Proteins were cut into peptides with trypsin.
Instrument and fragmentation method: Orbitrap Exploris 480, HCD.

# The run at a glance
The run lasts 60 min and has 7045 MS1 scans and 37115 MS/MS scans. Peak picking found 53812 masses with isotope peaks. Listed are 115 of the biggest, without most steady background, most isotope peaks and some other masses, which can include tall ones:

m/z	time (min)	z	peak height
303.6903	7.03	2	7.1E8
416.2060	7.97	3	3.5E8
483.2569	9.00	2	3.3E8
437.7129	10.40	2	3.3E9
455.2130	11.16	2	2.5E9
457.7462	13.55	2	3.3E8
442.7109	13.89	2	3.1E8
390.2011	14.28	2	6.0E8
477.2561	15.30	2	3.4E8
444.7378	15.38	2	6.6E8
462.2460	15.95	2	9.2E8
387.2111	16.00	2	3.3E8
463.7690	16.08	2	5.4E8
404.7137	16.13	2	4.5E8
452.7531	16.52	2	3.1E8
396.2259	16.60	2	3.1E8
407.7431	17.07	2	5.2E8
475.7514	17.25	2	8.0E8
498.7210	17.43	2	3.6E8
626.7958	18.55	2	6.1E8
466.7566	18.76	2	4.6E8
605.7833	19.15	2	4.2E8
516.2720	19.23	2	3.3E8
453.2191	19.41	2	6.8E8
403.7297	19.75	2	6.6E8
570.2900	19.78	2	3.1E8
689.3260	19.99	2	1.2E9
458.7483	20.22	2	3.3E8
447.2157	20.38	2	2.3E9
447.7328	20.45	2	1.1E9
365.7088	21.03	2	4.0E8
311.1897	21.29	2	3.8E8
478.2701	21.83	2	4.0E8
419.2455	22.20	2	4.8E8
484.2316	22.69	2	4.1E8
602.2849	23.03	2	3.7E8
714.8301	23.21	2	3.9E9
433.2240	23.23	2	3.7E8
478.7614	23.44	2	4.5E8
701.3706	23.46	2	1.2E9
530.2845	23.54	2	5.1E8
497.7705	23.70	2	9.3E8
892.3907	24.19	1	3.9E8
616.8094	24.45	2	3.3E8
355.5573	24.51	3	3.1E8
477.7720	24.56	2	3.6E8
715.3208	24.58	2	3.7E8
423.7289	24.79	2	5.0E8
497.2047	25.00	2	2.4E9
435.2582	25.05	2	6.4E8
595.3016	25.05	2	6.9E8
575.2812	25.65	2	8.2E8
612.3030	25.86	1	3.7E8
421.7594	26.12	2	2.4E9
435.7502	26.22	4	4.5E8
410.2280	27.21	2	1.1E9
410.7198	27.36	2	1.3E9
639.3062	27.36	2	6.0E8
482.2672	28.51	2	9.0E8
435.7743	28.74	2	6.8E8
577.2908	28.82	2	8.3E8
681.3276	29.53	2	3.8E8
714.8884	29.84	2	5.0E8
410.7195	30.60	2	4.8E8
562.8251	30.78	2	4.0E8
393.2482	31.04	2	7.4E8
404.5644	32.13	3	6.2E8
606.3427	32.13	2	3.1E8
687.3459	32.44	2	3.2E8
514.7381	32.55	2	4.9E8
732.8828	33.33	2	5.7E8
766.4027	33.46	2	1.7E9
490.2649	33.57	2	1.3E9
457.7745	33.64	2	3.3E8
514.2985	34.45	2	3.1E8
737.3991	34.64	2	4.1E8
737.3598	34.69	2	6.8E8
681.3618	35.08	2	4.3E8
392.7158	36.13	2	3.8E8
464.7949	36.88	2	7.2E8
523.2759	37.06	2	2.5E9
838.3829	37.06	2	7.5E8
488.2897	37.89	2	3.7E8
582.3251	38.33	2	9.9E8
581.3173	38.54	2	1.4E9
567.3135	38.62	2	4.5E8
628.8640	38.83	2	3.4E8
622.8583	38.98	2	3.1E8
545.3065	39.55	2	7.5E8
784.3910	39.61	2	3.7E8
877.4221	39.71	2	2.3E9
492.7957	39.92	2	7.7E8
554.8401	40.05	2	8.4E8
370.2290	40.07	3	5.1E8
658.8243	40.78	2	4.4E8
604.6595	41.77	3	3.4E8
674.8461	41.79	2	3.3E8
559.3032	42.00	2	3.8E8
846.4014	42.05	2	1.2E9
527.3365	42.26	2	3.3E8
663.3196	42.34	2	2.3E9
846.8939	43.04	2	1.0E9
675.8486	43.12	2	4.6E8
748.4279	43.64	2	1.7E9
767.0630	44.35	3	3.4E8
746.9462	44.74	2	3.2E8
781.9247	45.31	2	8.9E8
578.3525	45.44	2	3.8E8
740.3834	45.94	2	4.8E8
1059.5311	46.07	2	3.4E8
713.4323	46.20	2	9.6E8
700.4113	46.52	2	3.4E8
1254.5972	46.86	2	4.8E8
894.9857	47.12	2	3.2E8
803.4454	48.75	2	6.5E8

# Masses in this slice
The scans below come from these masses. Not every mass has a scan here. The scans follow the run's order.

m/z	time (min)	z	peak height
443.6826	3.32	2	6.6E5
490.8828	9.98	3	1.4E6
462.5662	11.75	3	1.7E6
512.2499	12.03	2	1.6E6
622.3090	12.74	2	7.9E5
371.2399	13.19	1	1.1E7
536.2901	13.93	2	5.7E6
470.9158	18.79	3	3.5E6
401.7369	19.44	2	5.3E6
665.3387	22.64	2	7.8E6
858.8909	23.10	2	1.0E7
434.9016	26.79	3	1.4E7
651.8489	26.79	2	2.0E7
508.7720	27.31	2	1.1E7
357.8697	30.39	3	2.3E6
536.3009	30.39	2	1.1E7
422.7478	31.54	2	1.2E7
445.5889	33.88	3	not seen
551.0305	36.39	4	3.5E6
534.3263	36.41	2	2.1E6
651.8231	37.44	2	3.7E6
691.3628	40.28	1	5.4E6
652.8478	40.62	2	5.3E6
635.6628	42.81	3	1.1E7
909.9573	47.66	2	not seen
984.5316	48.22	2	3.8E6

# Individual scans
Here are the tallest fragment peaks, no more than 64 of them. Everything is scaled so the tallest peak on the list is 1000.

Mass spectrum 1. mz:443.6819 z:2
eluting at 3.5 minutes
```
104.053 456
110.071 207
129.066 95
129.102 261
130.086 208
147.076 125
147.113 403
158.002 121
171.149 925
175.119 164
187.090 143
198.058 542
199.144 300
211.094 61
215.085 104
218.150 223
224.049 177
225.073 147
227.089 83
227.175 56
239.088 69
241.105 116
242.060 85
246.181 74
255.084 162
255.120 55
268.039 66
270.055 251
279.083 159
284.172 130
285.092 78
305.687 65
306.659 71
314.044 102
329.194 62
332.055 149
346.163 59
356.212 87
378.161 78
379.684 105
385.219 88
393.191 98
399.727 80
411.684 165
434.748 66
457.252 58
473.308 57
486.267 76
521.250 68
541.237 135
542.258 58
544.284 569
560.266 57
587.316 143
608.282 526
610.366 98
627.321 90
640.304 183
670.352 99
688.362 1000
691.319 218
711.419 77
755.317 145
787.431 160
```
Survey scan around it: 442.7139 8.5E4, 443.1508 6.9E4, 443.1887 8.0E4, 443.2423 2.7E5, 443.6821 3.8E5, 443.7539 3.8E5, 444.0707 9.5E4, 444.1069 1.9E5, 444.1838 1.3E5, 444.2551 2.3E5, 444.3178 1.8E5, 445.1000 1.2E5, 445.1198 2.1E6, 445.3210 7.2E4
What it could be:
  MM(ox)SQAM(ox)R | very strong
Ions assigned: imm(M) = 104.053 | y1 = 175.119 | b2-CH4SO = 215.085 | b2 = 279.083 | y3-CH4SO = 329.194 | y6-CH4SO^2+ = 346.163 | y6^2+ = 378.161 | y3 = 393.191 | p-CH4SO^2+ = 411.684 | y4-CH4SO = 457.252 | y4 = 521.250 | y5-CH4SO = 544.284 | y5 = 608.282 | y6-CH4SO = 691.319 | y6 = 755.317

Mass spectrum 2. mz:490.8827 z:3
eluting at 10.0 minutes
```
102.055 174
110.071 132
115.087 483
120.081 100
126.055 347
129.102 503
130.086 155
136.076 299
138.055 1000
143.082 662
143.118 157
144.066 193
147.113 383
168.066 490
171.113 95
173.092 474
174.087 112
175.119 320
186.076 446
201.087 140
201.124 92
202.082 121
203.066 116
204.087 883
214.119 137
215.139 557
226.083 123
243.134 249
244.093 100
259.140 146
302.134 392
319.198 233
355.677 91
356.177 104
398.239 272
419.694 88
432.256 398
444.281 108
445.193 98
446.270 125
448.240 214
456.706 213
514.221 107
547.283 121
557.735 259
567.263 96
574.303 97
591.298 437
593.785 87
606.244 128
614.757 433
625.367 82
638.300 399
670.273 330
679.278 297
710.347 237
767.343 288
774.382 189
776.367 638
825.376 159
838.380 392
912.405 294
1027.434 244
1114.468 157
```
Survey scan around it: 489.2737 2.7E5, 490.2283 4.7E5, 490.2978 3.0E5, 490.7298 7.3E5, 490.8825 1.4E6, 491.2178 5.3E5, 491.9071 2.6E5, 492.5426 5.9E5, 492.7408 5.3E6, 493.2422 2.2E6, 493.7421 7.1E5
What it could be:
  IENSDSDYDREK | very strong
Ions assigned: imm(E) = 102.055 | y1-H2O = 129.102 | y1-NH3 = 130.086 | imm(Y) = 136.076 | y1 = 147.113 | a2 = 215.139 | b2 = 243.134 | y5^2+ = 355.677 | y3 = 432.256 | y7^2+ = 456.706 | y8^2+ = 514.221 | y4 = 547.283 | y9^2+ = 557.735 | y10-NH3^2+ = 606.244 | y10^2+ = 614.757 | y11-H2O^2+ = 670.273 | y11^2+ = 679.278 | y5 = 710.347 | y6 = 825.376 | y7 = 912.405 | y8 = 1027.434 | y9 = 1114.468

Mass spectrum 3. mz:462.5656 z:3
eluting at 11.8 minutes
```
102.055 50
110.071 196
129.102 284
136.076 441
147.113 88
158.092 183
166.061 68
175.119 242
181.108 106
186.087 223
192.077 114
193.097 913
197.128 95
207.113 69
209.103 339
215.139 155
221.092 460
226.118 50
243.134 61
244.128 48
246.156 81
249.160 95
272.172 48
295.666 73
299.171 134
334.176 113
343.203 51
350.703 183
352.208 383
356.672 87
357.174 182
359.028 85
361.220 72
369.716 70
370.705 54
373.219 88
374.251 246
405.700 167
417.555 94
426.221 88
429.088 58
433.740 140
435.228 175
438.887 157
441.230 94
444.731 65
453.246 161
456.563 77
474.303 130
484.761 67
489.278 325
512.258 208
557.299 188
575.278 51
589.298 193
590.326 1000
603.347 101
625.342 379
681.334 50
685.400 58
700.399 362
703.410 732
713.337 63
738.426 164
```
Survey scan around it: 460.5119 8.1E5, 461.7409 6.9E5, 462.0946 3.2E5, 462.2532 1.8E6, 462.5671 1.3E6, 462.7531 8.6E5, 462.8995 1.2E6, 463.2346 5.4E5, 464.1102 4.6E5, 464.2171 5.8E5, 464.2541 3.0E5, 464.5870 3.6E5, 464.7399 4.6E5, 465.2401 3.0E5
What it could be:
  AHSM(ox)DKPELVSR | very strong
Ions assigned: imm(E) = 102.055 | imm(H) = 110.071 | y1-NH3 = 158.092 | y1 = 175.119 | a2 = 181.108 | b2 = 209.103 | y6^2+ = 350.703 | y3 = 361.220 | y11^3+ = 438.887 | p-CH4SO^3+ = 441.230 | p-H2O^3+ = 456.563 | y4 = 474.303 | y10-CH4SO^2+ = 557.299 | y10^2+ = 589.298 | y5 = 603.347 | y6 = 700.399

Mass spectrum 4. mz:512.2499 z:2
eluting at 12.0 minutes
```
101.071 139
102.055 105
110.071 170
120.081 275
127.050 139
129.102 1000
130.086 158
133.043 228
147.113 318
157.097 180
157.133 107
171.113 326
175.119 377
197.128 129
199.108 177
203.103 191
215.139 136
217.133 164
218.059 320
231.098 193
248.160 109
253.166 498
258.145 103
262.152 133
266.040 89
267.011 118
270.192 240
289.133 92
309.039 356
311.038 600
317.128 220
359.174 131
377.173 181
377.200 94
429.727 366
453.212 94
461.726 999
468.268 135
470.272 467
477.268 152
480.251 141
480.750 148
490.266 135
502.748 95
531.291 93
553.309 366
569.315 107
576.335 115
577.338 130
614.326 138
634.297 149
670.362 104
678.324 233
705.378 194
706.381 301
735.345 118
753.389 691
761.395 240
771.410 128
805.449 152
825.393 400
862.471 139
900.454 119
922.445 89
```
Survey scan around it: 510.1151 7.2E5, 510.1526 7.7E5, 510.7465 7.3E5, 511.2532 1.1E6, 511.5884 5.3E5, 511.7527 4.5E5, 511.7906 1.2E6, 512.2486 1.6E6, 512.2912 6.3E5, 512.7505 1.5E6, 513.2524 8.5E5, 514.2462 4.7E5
What it could be:
  TPFM(ox)QQQK | very strong
Ions assigned: imm(Q) = 101.071 | imm(F) = 120.081 | y1-H2O = 129.102 | y1-NH3 = 130.086 | y1 = 147.113 | a2 = 171.113 | b2 = 199.108 | y2-NH3 = 258.145 | y7-CH4SO^2+ = 429.727 | y7-NH3^2+ = 453.212 | y7^2+ = 461.726 | p-CH4SO^2+ = 480.251 | p-CH4SO^2+ 13C = 480.750 | y4 = 531.291 | y5-CH4SO = 614.326 | y5 = 678.324 | y6-CH4SO = 761.395 | y6 = 825.393 | y7 = 922.445

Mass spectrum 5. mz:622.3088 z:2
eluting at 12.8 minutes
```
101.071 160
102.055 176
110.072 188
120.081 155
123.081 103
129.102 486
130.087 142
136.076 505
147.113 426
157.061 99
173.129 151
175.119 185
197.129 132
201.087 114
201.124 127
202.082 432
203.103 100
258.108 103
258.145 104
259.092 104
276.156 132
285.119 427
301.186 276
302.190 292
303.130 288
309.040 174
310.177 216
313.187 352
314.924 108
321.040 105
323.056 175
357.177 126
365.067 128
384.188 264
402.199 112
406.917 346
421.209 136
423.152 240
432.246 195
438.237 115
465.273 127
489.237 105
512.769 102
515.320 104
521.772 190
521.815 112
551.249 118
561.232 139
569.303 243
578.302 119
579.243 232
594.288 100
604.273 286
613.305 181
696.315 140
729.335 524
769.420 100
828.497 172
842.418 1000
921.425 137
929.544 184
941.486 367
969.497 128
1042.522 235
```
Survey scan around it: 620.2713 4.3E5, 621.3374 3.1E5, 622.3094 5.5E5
What it could be:
  SNTVIC(cam)HGVEK | very strong
Ions assigned: imm(E) = 102.055 | imm(H) = 110.072 | y1-H2O = 129.102 | y1-NH3 = 130.087 | y1 = 147.113 | internal TV-CO = 173.129 | internal TV = 201.124 | b2 = 202.082 | y2-H2O = 258.145 | y2 = 276.156 | b3-H2O = 285.119 | b3 = 303.130 | b4-H2O = 384.188 | b4 = 402.199 | y4 = 432.246 | y9-H2O^2+ = 512.769 | y9^2+ = 521.772 | y5 = 569.303 | p-H2O^2+ = 613.305 | y6 = 729.335 | y7 = 842.418 | y8 = 941.486

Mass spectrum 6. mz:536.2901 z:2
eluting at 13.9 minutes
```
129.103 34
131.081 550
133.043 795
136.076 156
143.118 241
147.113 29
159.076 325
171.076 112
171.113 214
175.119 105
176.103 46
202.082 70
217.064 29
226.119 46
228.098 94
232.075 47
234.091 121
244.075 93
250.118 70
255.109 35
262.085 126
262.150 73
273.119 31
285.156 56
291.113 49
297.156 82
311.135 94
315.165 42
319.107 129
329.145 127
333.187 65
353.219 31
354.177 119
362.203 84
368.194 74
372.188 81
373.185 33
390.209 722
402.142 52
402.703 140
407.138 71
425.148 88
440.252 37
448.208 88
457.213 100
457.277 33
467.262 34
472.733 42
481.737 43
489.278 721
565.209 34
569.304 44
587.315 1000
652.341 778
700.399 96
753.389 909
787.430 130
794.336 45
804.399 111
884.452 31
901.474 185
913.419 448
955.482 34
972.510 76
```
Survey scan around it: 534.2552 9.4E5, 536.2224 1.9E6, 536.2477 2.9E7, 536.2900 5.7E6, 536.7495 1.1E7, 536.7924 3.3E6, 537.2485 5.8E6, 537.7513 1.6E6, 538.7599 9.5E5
What it could be:
  VANSIPQAGSK | very strong
Ions assigned: y1-H2O = 129.103 | a2 = 143.118 | y1 = 147.113 | b2 = 171.113 | internal ANS-H2O = 255.109 | internal ANS = 273.119 | b3 = 285.156 | internal PQA = 297.156 | internal NSI = 315.165 | b4-H2O = 354.177 | y4 = 362.203 | b4 = 372.188 | b5-H2O = 467.262 | y6-H2O = 569.304 | y6 = 587.315 | y7 = 700.399 | y8 = 787.430 | y9-NH3 = 884.452 | y9 = 901.474 | y10-NH3 = 955.482 | y10 = 972.510

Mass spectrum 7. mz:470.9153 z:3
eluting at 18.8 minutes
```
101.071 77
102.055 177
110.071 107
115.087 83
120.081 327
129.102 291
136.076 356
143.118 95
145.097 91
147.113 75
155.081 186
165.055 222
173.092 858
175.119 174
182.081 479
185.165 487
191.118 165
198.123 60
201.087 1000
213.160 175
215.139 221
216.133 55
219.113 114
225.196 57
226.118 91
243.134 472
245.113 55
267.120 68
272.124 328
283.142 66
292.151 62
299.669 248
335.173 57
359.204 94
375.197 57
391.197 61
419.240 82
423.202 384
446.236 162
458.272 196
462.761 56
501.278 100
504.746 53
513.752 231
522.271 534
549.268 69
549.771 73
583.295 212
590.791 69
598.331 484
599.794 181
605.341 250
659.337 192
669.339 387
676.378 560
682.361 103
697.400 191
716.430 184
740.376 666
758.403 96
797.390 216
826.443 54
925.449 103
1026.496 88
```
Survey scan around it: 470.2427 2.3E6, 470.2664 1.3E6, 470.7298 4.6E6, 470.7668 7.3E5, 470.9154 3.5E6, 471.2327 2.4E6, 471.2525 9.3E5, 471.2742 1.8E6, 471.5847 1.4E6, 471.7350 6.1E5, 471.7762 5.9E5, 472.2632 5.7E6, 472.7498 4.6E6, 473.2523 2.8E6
What it could be:
  VLTATQDVHAAER | very strong
Ions assigned: imm(Q) = 101.071 | imm(E) = 102.055 | imm(H) = 110.071 | y1 = 175.119 | a2 = 185.165 | b2 = 213.160 | y5-H2O^2+ = 283.142 | y5^2+ = 292.151 | y3 = 375.197 | y4 = 446.236 | y9-H2O^2+ = 504.746 | y9^2+ = 513.752 | y10^2+ = 549.268 | y10^2+ 13C = 549.771 | y5 = 583.295 | y11-H2O^2+ = 590.791 | y11^2+ = 599.794 | y6 = 682.361 | y7 = 797.390 | y8 = 925.449 | y9 = 1026.496
Likely also present: AEAFVTM(ox)R (2+, m/z 470.73): b2 = 201.087 | b3 = 272.124 | y3 = 423.202 | y4 = 522.271 | y5 = 669.339 | y6 = 740.376

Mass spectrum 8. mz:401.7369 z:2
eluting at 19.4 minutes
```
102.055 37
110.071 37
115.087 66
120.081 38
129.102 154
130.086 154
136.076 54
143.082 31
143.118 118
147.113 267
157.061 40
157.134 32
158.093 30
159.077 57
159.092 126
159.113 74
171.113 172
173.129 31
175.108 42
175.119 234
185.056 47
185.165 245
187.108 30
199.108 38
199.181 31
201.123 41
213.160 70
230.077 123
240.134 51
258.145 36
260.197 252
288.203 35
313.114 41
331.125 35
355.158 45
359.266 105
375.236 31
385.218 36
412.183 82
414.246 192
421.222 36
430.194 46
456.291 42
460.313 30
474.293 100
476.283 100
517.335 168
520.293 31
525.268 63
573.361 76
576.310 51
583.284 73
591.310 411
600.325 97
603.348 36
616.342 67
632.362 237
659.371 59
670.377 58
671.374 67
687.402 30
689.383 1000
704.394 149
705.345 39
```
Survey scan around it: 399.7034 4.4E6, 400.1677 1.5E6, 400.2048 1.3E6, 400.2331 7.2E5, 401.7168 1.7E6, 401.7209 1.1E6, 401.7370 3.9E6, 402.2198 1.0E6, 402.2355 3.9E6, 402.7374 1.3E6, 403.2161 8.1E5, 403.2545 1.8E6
What it could be:
  LGDGTVLK | very strong
Ions assigned: y1-H2O = 129.102 | y1-NH3 = 130.086 | a2 = 143.118 | y1 = 147.113 | internal GT = 159.077 | b2 = 171.113 | internal TV-CO = 173.129 | internal VL-CO = 185.165 | internal TV = 201.123 | internal VL = 213.160 | internal GDG = 230.077 | a3 = 258.145 | y2 = 260.197 | internal GDGT = 331.125 | y3 = 359.266 | y4 = 460.313 | y5 = 517.335 | b6-H2O = 525.268 | y6 = 632.362 | y7-H2O = 671.374 | y7 = 689.383

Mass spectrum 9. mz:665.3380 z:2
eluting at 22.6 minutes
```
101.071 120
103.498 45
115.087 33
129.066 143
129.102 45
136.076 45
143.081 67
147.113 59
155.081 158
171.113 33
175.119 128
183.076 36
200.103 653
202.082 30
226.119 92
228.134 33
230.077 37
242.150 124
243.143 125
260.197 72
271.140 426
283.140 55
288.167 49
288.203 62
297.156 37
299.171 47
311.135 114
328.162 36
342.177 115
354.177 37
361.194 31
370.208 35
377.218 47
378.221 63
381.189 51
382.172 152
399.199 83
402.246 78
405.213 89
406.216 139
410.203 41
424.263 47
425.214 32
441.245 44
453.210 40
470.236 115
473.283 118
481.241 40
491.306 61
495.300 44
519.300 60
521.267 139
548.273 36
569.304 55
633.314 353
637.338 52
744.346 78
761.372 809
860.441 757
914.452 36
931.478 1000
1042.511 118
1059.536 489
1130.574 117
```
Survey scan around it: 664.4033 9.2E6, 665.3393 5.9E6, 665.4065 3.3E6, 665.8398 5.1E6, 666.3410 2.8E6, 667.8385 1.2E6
What it could be:
  GAAAQAVQC(cam)ANIR | very strong
Ions assigned: a2 = 101.071 | internal AA-CO = 115.087 | b2 = 129.066 | internal AA = 143.081 | internal AV = 171.113 | y1 = 175.119 | b3 = 200.103 | internal VQ = 228.134 | a4 = 243.143 | b4 = 271.140 | y2 = 288.203 | internal QAV = 299.171 | internal AAAQ = 342.177 | internal AQAV = 370.208 | y6^2+ = 381.189 | b5-NH3 = 382.172 | b5 = 399.199 | y3 = 402.246 | b6-NH3 = 453.210 | b6 = 470.236 | y4 = 473.283 | b7 = 569.304 | y5 = 633.314 | y6-NH3 = 744.346 | y6 = 761.372 | y7 = 860.441 | y8-NH3 = 914.452 | y8 = 931.478 | y9-NH3 = 1042.511 | y9 = 1059.536 | y10 = 1130.574

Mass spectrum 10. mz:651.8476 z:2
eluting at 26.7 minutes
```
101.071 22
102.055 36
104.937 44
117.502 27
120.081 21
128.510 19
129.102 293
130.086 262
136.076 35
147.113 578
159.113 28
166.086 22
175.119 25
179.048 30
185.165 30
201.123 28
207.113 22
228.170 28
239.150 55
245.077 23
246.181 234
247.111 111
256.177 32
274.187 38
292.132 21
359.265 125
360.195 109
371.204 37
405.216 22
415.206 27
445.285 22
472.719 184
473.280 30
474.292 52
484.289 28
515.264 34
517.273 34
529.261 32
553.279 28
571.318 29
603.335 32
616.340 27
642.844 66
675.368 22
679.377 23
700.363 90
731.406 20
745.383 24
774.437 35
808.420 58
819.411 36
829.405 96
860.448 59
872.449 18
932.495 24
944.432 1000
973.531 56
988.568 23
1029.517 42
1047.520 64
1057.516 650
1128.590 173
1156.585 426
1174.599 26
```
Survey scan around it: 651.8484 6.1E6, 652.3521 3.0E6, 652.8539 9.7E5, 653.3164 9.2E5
What it could be:
  VRDLSEEDLVK | very strong
Ions assigned: imm(E) = 102.055 | y1-H2O = 129.102 | y1-NH3 = 130.086 | y1 = 147.113 | internal LS = 201.123 | y2-H2O = 228.170 | b2-NH3 = 239.150 | internal ED = 245.077 | y2 = 246.181 | b2 = 256.177 | y3 = 359.265 | b3 = 371.204 | b7^2+ = 415.206 | b8^2+ = 472.719 | y4 = 474.292 | b4 = 484.289 | y9-H2O^2+ = 515.264 | b9^2+ = 529.261 | b5 = 571.318 | y5 = 603.335 | p-H2O^2+ = 642.844 | b6 = 700.363 | y7 = 819.411 | b7 = 829.405 | y8 = 932.495 | b8 = 944.432 | y9-H2O = 1029.517 | y9 = 1047.520 | b9 = 1057.516 | a10 = 1128.590 | b10 = 1156.585

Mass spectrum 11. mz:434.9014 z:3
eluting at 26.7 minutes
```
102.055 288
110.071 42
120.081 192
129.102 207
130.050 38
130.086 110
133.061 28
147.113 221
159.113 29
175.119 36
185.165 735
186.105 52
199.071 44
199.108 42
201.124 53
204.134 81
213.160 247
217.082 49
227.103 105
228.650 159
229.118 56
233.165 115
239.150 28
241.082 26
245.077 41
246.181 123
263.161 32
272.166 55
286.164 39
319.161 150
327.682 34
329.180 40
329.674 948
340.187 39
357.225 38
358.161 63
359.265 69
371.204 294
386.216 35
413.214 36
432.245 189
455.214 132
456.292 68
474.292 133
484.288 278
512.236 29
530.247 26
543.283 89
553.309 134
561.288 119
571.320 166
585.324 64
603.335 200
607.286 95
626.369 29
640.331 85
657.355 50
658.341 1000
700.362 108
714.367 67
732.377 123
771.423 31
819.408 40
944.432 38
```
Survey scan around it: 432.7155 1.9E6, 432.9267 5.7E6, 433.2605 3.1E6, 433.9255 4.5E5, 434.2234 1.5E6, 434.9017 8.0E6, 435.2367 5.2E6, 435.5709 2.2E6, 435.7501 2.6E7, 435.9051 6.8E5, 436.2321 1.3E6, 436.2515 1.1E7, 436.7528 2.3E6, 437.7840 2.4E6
The same neutral mass as scan 10, in a different charge state and at about the same time. Shared peaks include that scan's b6, b8, y1, y2, y3, y4, y5 and y7.
What it could be:
  VRDLSEEDLVK | very strong
Ions assigned: imm(E) = 102.055 | b2-NH3^2+ = 120.081 | y1-H2O = 129.102 | y1-NH3 = 130.086 | y1 = 147.113 | b3^2+ = 186.105 | b2-NH3 = 239.150 | y2 = 246.181 | b5^2+ = 286.164 | internal EDL = 358.161 | y3 = 359.265 | b3 = 371.204 | a4 = 456.292 | y4 = 474.292 | b4 = 484.288 | b5-H2O = 553.309 | b5 = 571.320 | y5-H2O = 585.324 | y5 = 603.335 | b6 = 700.362 | y6-H2O = 714.367 | y6 = 732.377 | y7 = 819.408 | b8 = 944.432

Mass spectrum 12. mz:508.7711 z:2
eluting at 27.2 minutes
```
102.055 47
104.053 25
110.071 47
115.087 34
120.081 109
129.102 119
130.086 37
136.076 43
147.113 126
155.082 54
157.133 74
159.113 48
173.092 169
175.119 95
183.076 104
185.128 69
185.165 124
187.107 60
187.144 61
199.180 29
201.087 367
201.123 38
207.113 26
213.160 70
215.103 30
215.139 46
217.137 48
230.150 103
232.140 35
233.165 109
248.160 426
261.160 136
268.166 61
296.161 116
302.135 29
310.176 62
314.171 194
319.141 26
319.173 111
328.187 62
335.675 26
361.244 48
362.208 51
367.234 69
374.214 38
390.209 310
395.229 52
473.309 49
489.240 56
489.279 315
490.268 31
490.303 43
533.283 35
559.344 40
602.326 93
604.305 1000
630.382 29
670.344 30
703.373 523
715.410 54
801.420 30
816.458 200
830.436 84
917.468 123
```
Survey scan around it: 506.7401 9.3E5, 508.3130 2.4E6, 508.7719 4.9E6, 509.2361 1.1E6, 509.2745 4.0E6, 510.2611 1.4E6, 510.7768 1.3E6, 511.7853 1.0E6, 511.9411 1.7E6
What it could be:
  EALVDVASGR | very strong
Ions assigned: a1 = 102.055 | internal AL-CO = 157.133 | a2 = 173.092 | y1 = 175.119 | b2-H2O = 183.076 | internal AL = 185.128 | internal LV-CO = 185.165 | internal VD-CO = 187.107 | b2 = 201.087 | internal LV = 213.160 | internal VD = 215.103 | y2 = 232.140 | b3-H2O = 296.161 | b3 = 314.171 | y3 = 319.173 | internal LVD = 328.187 | y4 = 390.209 | b4-H2O = 395.229 | y5 = 489.279 | y6 = 604.305 | y7 = 703.373 | y8 = 816.458

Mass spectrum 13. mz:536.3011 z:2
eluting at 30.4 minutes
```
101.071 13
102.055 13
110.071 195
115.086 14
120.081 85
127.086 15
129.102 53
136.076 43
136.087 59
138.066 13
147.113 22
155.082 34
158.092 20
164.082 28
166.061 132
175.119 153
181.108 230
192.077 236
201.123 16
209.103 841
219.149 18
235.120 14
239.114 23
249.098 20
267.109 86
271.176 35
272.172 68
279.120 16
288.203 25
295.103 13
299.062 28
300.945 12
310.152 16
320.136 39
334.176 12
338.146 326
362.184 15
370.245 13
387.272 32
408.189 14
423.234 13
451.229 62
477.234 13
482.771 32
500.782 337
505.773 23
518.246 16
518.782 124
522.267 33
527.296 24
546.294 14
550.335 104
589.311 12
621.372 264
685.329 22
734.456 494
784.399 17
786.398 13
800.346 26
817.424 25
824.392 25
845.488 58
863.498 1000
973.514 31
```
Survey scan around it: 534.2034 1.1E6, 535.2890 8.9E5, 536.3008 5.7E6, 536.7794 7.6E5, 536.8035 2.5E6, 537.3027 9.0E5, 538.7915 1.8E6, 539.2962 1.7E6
What it could be:
  AHELAYVLR | very strong
Ions assigned: imm(E) = 102.055 | imm(H) = 110.071 | imm(Y) = 136.076 | y1-NH3 = 158.092 | y1 = 175.119 | a2 = 181.108 | b2 = 209.103 | internal HE-CO = 239.114 | internal HE-H2O = 249.098 | internal HE = 267.109 | y2-NH3 = 271.176 | y2 = 288.203 | a3 = 310.152 | b3-H2O = 320.136 | internal AYV = 334.176 | b3 = 338.146 | y3-NH3 = 370.245 | y3 = 387.272 | a4 = 423.234 | b4 = 451.229 | internal ELAY = 477.234 | y8^2+ = 500.782 | b5 = 522.267 | p-H2O^2+ = 527.296 | y4 = 550.335 | y5 = 621.372 | b6 = 685.329 | y6 = 734.456 | b7 = 784.399 | y7-H2O = 845.488 | y7 = 863.498

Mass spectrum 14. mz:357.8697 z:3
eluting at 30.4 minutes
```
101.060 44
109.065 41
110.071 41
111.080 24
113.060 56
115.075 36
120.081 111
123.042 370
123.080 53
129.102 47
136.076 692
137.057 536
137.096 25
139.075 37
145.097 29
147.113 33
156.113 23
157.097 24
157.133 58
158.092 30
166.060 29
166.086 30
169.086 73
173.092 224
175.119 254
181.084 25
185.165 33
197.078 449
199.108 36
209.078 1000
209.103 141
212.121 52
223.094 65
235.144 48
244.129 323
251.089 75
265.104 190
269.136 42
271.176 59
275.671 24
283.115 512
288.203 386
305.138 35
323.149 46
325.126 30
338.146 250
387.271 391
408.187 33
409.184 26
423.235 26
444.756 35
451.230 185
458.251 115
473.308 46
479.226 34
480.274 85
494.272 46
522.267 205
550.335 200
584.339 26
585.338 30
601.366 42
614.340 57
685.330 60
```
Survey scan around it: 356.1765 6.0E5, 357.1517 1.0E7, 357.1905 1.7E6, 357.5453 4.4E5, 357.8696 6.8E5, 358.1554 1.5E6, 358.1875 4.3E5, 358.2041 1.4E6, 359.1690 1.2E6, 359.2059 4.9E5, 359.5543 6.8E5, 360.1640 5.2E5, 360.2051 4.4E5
Same neutral mass as scan 13, at another charge and at about the same time. Recurring here: scan 13's b3, b4, b5, b6, y1, y2, y3 and y4.
What it could be:
  AHELAYVLR | very strong
Ions assigned: imm(H) = 110.071 | imm(Y) = 136.076 | y1-NH3 = 158.092 | y1 = 175.119 | b2 = 209.103 | y2-NH3 = 271.176 | y4^2+ = 275.671 | y2 = 288.203 | b3 = 338.146 | y3 = 387.271 | a4 = 423.235 | b4 = 451.230 | a5 = 494.272 | b5 = 522.267 | y4 = 550.335 | b6 = 685.330

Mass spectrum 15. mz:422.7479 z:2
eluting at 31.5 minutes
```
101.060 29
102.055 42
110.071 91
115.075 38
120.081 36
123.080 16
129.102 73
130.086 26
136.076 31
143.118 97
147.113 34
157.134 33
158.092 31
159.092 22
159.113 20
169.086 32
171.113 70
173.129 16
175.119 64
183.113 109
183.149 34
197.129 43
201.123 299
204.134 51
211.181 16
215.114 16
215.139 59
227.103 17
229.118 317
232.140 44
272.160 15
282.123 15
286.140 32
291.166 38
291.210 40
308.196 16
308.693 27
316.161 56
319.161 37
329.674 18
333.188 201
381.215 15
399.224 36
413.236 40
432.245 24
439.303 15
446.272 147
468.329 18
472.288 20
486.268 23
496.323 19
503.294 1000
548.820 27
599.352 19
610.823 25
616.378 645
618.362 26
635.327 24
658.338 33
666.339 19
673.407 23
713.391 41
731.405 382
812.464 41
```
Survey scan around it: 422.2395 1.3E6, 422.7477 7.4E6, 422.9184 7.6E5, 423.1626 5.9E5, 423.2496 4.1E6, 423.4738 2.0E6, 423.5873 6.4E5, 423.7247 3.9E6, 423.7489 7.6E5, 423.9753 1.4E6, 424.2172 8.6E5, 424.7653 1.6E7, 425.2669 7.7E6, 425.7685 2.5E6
What it could be:
  LDIGITGR | very strong
Ions assigned: internal IG-CO = 143.118 | y1-NH3 = 158.092 | internal IG = 171.113 | y1 = 175.119 | internal IT-H2O = 197.129 | a2 = 201.123 | y2-NH3 = 215.114 | internal IT = 215.139 | b2 = 229.118 | y2 = 232.140 | internal GIT = 272.160 | internal DIG = 286.140 | y6^2+ = 308.693 | y3-NH3 = 316.161 | y3 = 333.188 | b4-H2O = 381.215 | b4 = 399.224 | y4 = 446.272 | y5-NH3 = 486.268 | y5 = 503.294 | y6-NH3 = 599.352 | y6 = 616.378 | y7-H2O = 713.391 | y7 = 731.405

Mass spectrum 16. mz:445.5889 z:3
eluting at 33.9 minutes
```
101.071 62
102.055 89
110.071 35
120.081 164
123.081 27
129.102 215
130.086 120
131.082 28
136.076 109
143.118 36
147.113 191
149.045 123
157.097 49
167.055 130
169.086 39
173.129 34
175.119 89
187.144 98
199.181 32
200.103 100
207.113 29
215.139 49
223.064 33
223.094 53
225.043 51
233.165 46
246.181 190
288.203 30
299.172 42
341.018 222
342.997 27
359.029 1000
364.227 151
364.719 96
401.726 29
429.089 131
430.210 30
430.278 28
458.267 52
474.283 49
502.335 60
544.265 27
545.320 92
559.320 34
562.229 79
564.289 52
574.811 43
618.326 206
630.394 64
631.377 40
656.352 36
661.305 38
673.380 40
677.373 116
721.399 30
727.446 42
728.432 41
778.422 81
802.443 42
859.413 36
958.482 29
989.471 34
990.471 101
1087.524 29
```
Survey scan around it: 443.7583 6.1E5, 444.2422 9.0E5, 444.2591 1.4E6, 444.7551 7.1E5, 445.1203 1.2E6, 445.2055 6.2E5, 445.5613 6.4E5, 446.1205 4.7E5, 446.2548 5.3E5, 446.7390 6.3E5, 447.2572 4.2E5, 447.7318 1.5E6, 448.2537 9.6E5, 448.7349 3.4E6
What it could be:
  GTFIIDKEGVVR with an M+1 precursor | moderate
Ions assigned: imm(E) = 102.055 | imm(F) = 120.081 | a2 = 131.082 | y1 = 175.119 | y7^2+ = 401.726 | y4 = 430.278 | y8^2+ = 458.267 | y5 = 559.320 | y7 = 802.443

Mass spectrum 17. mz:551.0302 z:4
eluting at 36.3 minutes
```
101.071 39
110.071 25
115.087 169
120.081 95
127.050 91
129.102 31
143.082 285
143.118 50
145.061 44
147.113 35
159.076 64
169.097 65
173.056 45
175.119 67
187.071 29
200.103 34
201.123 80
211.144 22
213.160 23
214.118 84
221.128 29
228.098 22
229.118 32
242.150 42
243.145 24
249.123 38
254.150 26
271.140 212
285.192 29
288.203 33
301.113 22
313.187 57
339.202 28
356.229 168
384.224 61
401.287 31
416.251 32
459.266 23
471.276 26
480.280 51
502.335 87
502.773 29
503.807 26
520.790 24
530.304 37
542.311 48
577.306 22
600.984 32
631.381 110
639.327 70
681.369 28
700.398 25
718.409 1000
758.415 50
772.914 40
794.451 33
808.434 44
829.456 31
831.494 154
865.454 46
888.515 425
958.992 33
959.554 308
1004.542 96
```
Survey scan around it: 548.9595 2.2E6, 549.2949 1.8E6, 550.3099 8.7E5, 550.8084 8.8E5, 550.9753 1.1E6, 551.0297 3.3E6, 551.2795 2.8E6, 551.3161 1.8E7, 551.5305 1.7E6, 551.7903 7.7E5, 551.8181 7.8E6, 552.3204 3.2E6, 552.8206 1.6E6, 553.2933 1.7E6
What it could be:
  GDIDANAFQHKPYLDQQLK | weak
  GDIDANAFQHKPYLDQQIK | weak
Leucine and isoleucine cannot be told apart here.
Ions assigned, taking the likeliest candidate: imm(Q) = 101.071 | imm(H) = 110.071 | imm(F) = 120.081 | y1-H2O = 129.102 | a2 = 145.061 | y1 = 147.113 | b2 = 173.056 | y8^2+ = 502.773 | y14^3+ = 577.306 | y15^3+ = 600.984 | y16^3+ = 639.327 | y12^2+ = 772.914 | y13^2+ = 808.434 | y14^2+ = 865.454 | y8 = 1004.542
Likely also present: AAAGISETLLR (2+, m/z 551.32): b2 = 143.082 | y1 = 175.119 | b3 = 214.118 | b4 = 271.140 | y2 = 288.203 | b5 = 384.224 | y3 = 401.287 | y4 = 502.335 | y5 = 631.381 | y6 = 718.409 | y7 = 831.494 | y8 = 888.515 | y9 = 959.554

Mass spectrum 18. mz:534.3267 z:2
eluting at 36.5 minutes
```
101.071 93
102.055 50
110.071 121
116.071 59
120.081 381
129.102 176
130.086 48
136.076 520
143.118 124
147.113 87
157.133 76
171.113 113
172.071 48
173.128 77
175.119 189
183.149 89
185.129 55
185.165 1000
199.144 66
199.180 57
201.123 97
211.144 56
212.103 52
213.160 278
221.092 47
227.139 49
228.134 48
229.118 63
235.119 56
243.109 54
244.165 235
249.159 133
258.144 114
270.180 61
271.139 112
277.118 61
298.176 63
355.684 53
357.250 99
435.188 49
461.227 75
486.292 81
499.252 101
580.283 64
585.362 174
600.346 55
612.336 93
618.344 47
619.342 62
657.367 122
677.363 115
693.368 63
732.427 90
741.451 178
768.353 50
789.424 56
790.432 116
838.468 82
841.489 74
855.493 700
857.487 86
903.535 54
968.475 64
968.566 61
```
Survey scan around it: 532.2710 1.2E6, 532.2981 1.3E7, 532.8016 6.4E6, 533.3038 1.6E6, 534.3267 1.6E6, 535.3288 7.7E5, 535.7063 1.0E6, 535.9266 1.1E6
What it could be:
  VINGVVELPK | very strong
Ions assigned: imm(E) = 102.055 | y1-H2O = 129.102 | y1-NH3 = 130.086 | y1 = 147.113 | a2 = 185.165 | b2 = 213.160 | y2-NH3 = 227.139 | y2 = 244.165 | internal NGV = 271.139 | y3 = 357.250 | y4 = 486.292 | y5 = 585.362 | y7 = 741.451 | y8-NH3 = 838.468 | y8 = 855.493 | b9-H2O = 903.535

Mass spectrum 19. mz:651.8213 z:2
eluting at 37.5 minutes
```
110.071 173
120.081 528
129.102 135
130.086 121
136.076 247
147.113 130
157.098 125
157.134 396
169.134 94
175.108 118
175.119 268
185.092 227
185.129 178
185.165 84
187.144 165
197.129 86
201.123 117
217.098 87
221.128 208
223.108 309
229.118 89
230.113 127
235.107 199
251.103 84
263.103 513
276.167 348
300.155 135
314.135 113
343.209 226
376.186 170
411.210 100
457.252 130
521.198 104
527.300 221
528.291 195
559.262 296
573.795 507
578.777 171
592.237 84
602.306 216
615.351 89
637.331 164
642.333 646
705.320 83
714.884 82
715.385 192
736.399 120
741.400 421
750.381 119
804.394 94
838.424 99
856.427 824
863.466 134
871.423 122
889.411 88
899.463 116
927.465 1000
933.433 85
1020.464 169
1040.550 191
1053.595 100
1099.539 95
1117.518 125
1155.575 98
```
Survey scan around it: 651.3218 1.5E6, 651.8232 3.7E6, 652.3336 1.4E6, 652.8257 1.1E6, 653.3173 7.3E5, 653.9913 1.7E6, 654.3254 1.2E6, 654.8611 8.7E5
What it could be:
  FDIADVNANPAR | strong
Ions assigned: imm(F) = 120.081 | internal IA-CO = 157.134 | y1 = 175.119 | internal IA = 185.129 | internal DI-CO = 201.123 | internal DI = 229.118 | a2 = 235.107 | b2 = 263.103 | internal DIA = 300.155 | y3 = 343.209 | b3 = 376.186 | y4 = 457.252 | y5 = 528.291 | y6 = 642.333 | y7 = 741.400 | y8-H2O = 838.424 | y8 = 856.427 | y9 = 927.465 | y10 = 1040.550 | y11 = 1155.575
Likely also present: TTEAYVYDAIR (2+, m/z 651.32): y5 = 637.331 | y6 = 736.399 | y7 = 899.463 | y9 = 1099.539

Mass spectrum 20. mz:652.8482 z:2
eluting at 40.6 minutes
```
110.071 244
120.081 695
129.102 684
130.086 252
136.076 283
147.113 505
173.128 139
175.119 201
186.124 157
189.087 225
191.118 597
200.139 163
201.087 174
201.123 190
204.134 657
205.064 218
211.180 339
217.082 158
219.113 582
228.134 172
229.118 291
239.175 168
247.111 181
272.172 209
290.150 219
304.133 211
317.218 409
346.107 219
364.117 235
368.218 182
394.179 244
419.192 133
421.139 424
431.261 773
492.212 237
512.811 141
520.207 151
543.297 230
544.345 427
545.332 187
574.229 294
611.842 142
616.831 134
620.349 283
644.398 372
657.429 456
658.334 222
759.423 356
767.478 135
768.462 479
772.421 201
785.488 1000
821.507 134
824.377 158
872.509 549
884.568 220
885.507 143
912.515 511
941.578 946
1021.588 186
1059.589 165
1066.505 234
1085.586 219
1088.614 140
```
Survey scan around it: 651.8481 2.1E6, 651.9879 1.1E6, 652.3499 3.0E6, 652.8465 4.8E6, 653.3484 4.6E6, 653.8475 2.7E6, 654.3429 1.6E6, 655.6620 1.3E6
What it could be:
  DTM(ox)GVQLINLGK | very strong
Ions assigned: y1-H2O = 129.102 | y1-NH3 = 130.086 | y1 = 147.113 | y2-H2O = 186.124 | a2 = 189.087 | y2 = 204.134 | b2 = 217.082 | internal M(ox)GV = 304.133 | y3 = 317.218 | b3-H2O = 346.107 | b3 = 364.117 | b4 = 421.139 | y4 = 431.261 | a5 = 492.212 | b5 = 520.207 | y5 = 544.345 | y6 = 657.429 | y7-NH3 = 768.462 | y7 = 785.488 | y9 = 941.578 | y10 = 1088.614

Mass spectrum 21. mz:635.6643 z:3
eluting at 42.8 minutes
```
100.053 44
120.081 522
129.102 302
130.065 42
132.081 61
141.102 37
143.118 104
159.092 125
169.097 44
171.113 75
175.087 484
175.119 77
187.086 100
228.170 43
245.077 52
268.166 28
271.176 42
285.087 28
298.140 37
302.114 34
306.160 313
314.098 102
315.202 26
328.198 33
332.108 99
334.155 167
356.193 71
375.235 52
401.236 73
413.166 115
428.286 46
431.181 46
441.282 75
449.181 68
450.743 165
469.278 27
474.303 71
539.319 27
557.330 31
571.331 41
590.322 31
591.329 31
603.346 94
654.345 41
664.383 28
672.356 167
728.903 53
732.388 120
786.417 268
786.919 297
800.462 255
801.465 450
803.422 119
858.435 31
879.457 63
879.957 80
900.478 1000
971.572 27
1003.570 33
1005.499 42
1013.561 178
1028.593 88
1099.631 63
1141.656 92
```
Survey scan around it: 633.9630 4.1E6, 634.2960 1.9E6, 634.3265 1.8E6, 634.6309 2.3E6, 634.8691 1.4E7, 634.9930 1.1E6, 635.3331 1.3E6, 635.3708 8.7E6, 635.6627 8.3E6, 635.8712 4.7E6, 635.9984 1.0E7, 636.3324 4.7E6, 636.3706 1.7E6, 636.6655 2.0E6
What it could be:
  FWDESVKIPAEEVTVR | very strong
Ions assigned: imm(F) = 120.081 | internal PA-CO = 141.102 | imm(W) = 159.092 | internal PA = 169.097 | y1 = 175.119 | internal VK = 228.170 | internal DE = 245.077 | internal PAE = 298.140 | internal WD = 302.114 | a2 = 306.160 | internal DES-H2O = 314.098 | internal SVK = 315.202 | internal DES = 332.108 | b2 = 334.155 | y3 = 375.235 | internal SVKI = 428.286 | b3 = 449.181 | y8^2+ = 450.743 | y4 = 474.303 | y10^2+ = 571.331 | y5 = 603.346 | y12^2+ = 664.383 | y13^2+ = 728.903 | y6 = 732.388 | y14^2+ = 786.417 | y14^2+ 13C = 786.919 | y7 = 803.422 | y15^2+ = 879.457 | y15^2+ 13C = 879.957 | y8 = 900.478 | b8 = 1005.499 | y9 = 1013.561 | y10 = 1141.656
Likely also present: GIAGGLPLSAVTGR (2+, m/z 634.87): b2 = 171.113 | b5 = 356.193 | b6 = 469.278 | y6 = 590.322 | y8 = 800.462

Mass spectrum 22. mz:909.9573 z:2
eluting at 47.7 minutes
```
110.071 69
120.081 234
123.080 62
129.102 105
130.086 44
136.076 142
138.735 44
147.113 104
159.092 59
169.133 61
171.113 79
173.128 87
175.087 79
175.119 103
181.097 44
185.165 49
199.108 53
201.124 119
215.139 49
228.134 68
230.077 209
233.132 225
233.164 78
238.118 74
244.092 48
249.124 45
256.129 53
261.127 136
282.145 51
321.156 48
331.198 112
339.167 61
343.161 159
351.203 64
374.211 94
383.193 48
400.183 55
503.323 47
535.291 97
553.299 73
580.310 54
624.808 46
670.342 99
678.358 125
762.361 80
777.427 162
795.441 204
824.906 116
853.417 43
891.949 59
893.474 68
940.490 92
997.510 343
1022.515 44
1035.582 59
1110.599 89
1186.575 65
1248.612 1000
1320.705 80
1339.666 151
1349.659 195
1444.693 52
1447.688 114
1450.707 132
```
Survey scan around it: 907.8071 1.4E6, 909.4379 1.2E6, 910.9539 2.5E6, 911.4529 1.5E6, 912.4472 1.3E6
What it could be:
  LGPTTTPEEALEYIER | very strong
Ions assigned: imm(Y) = 136.076 | b2 = 171.113 | y1 = 175.119 | internal GPT-H2O = 238.118 | internal GPT = 256.129 | b4-H2O = 351.203 | b6-H2O = 553.299 | y4 = 580.310 | y10^2+ = 624.808 | y14^2+ = 824.906 | y15^2+ = 853.417 | y7 = 893.474 | y8 = 1022.515 | y10 = 1248.612 | y11 = 1349.659 | y12 = 1450.707

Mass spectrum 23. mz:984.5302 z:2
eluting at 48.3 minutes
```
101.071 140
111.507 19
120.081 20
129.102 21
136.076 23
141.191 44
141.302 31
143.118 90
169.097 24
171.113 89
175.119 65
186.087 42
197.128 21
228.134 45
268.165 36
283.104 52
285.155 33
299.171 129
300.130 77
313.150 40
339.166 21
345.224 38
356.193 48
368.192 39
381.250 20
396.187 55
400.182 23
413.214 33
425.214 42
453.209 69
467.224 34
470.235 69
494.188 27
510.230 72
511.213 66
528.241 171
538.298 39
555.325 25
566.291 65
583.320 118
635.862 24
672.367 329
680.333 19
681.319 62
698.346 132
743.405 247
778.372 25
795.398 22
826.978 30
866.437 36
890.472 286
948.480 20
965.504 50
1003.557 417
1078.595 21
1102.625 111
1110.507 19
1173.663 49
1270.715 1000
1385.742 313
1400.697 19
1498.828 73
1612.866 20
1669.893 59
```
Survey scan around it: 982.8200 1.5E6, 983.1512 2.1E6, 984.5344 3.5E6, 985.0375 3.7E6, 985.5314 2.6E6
What it could be:
  AVQGNLDPAVLFAPTEAVR | very strong
Ions assigned: imm(Q) = 101.071 | imm(F) = 120.081 | a2 = 143.118 | internal PA = 169.097 | b2 = 171.113 | y1 = 175.119 | internal QG = 186.087 | internal VQ = 228.134 | internal PAV = 268.165 | internal VQG = 285.155 | b3 = 299.171 | internal QGN = 300.130 | b4-NH3 = 339.166 | y3 = 345.224 | b4 = 356.193 | internal PAVL = 381.250 | internal GNLD = 400.182 | internal QGNL = 413.214 | b5-NH3 = 453.209 | b5 = 470.235 | a6 = 555.325 | b6-NH3 = 566.291 | b6 = 583.320 | y12^2+ = 635.862 | y6 = 672.367 | b7-H2O = 680.333 | b7-NH3 = 681.319 | b7 = 698.346 | y7 = 743.405 | b8-NH3 = 778.372 | b8 = 795.398 | b9 = 866.437 | y8 = 890.472 | b10-NH3 = 948.480 | b10 = 965.504 | y9 = 1003.557 | b11 = 1078.595 | y10 = 1102.625 | y11 = 1173.663 | y12 = 1270.715 | y13 = 1385.742 | y14 = 1498.828 | y15 = 1612.866 | y16 = 1669.893

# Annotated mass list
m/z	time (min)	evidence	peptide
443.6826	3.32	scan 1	MM(ox)SQAM(ox)R
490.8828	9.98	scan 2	IENSDSDYDREK
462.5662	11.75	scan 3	AHSM(ox)DKPELVSR
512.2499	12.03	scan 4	TPFM(ox)QQQK
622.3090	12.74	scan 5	SNTVIC(cam)HGVEK
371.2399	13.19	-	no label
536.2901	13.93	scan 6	VANSIPQAGSK
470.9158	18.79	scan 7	VLTATQDVHAAER
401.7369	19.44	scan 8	LGDGTVLK
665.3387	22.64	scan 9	GAAAQAVQC(cam)ANIR
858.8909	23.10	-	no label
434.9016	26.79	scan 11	VRDLSEEDLVK
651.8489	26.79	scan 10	VRDLSEEDLVK
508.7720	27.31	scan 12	EALVDVASGR
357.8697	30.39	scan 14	AHELAYVLR
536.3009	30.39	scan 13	AHELAYVLR
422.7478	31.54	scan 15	LDIGITGR
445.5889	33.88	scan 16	GTFIIDKEGVVR with an M+1 precursor (uncertain)
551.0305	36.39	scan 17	GDIDANAFQHKPYLDQQLK (I or L uncertain)
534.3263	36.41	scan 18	VINGVVELPK
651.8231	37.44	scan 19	FDIADVNANPAR
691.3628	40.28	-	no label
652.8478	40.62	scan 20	DTM(ox)GVQLINLGK
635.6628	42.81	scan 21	FWDESVKIPAEEVTVR
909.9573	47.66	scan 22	LGPTTTPEEALEYIER
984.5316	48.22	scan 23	AVQGNLDPAVLFAPTEAVR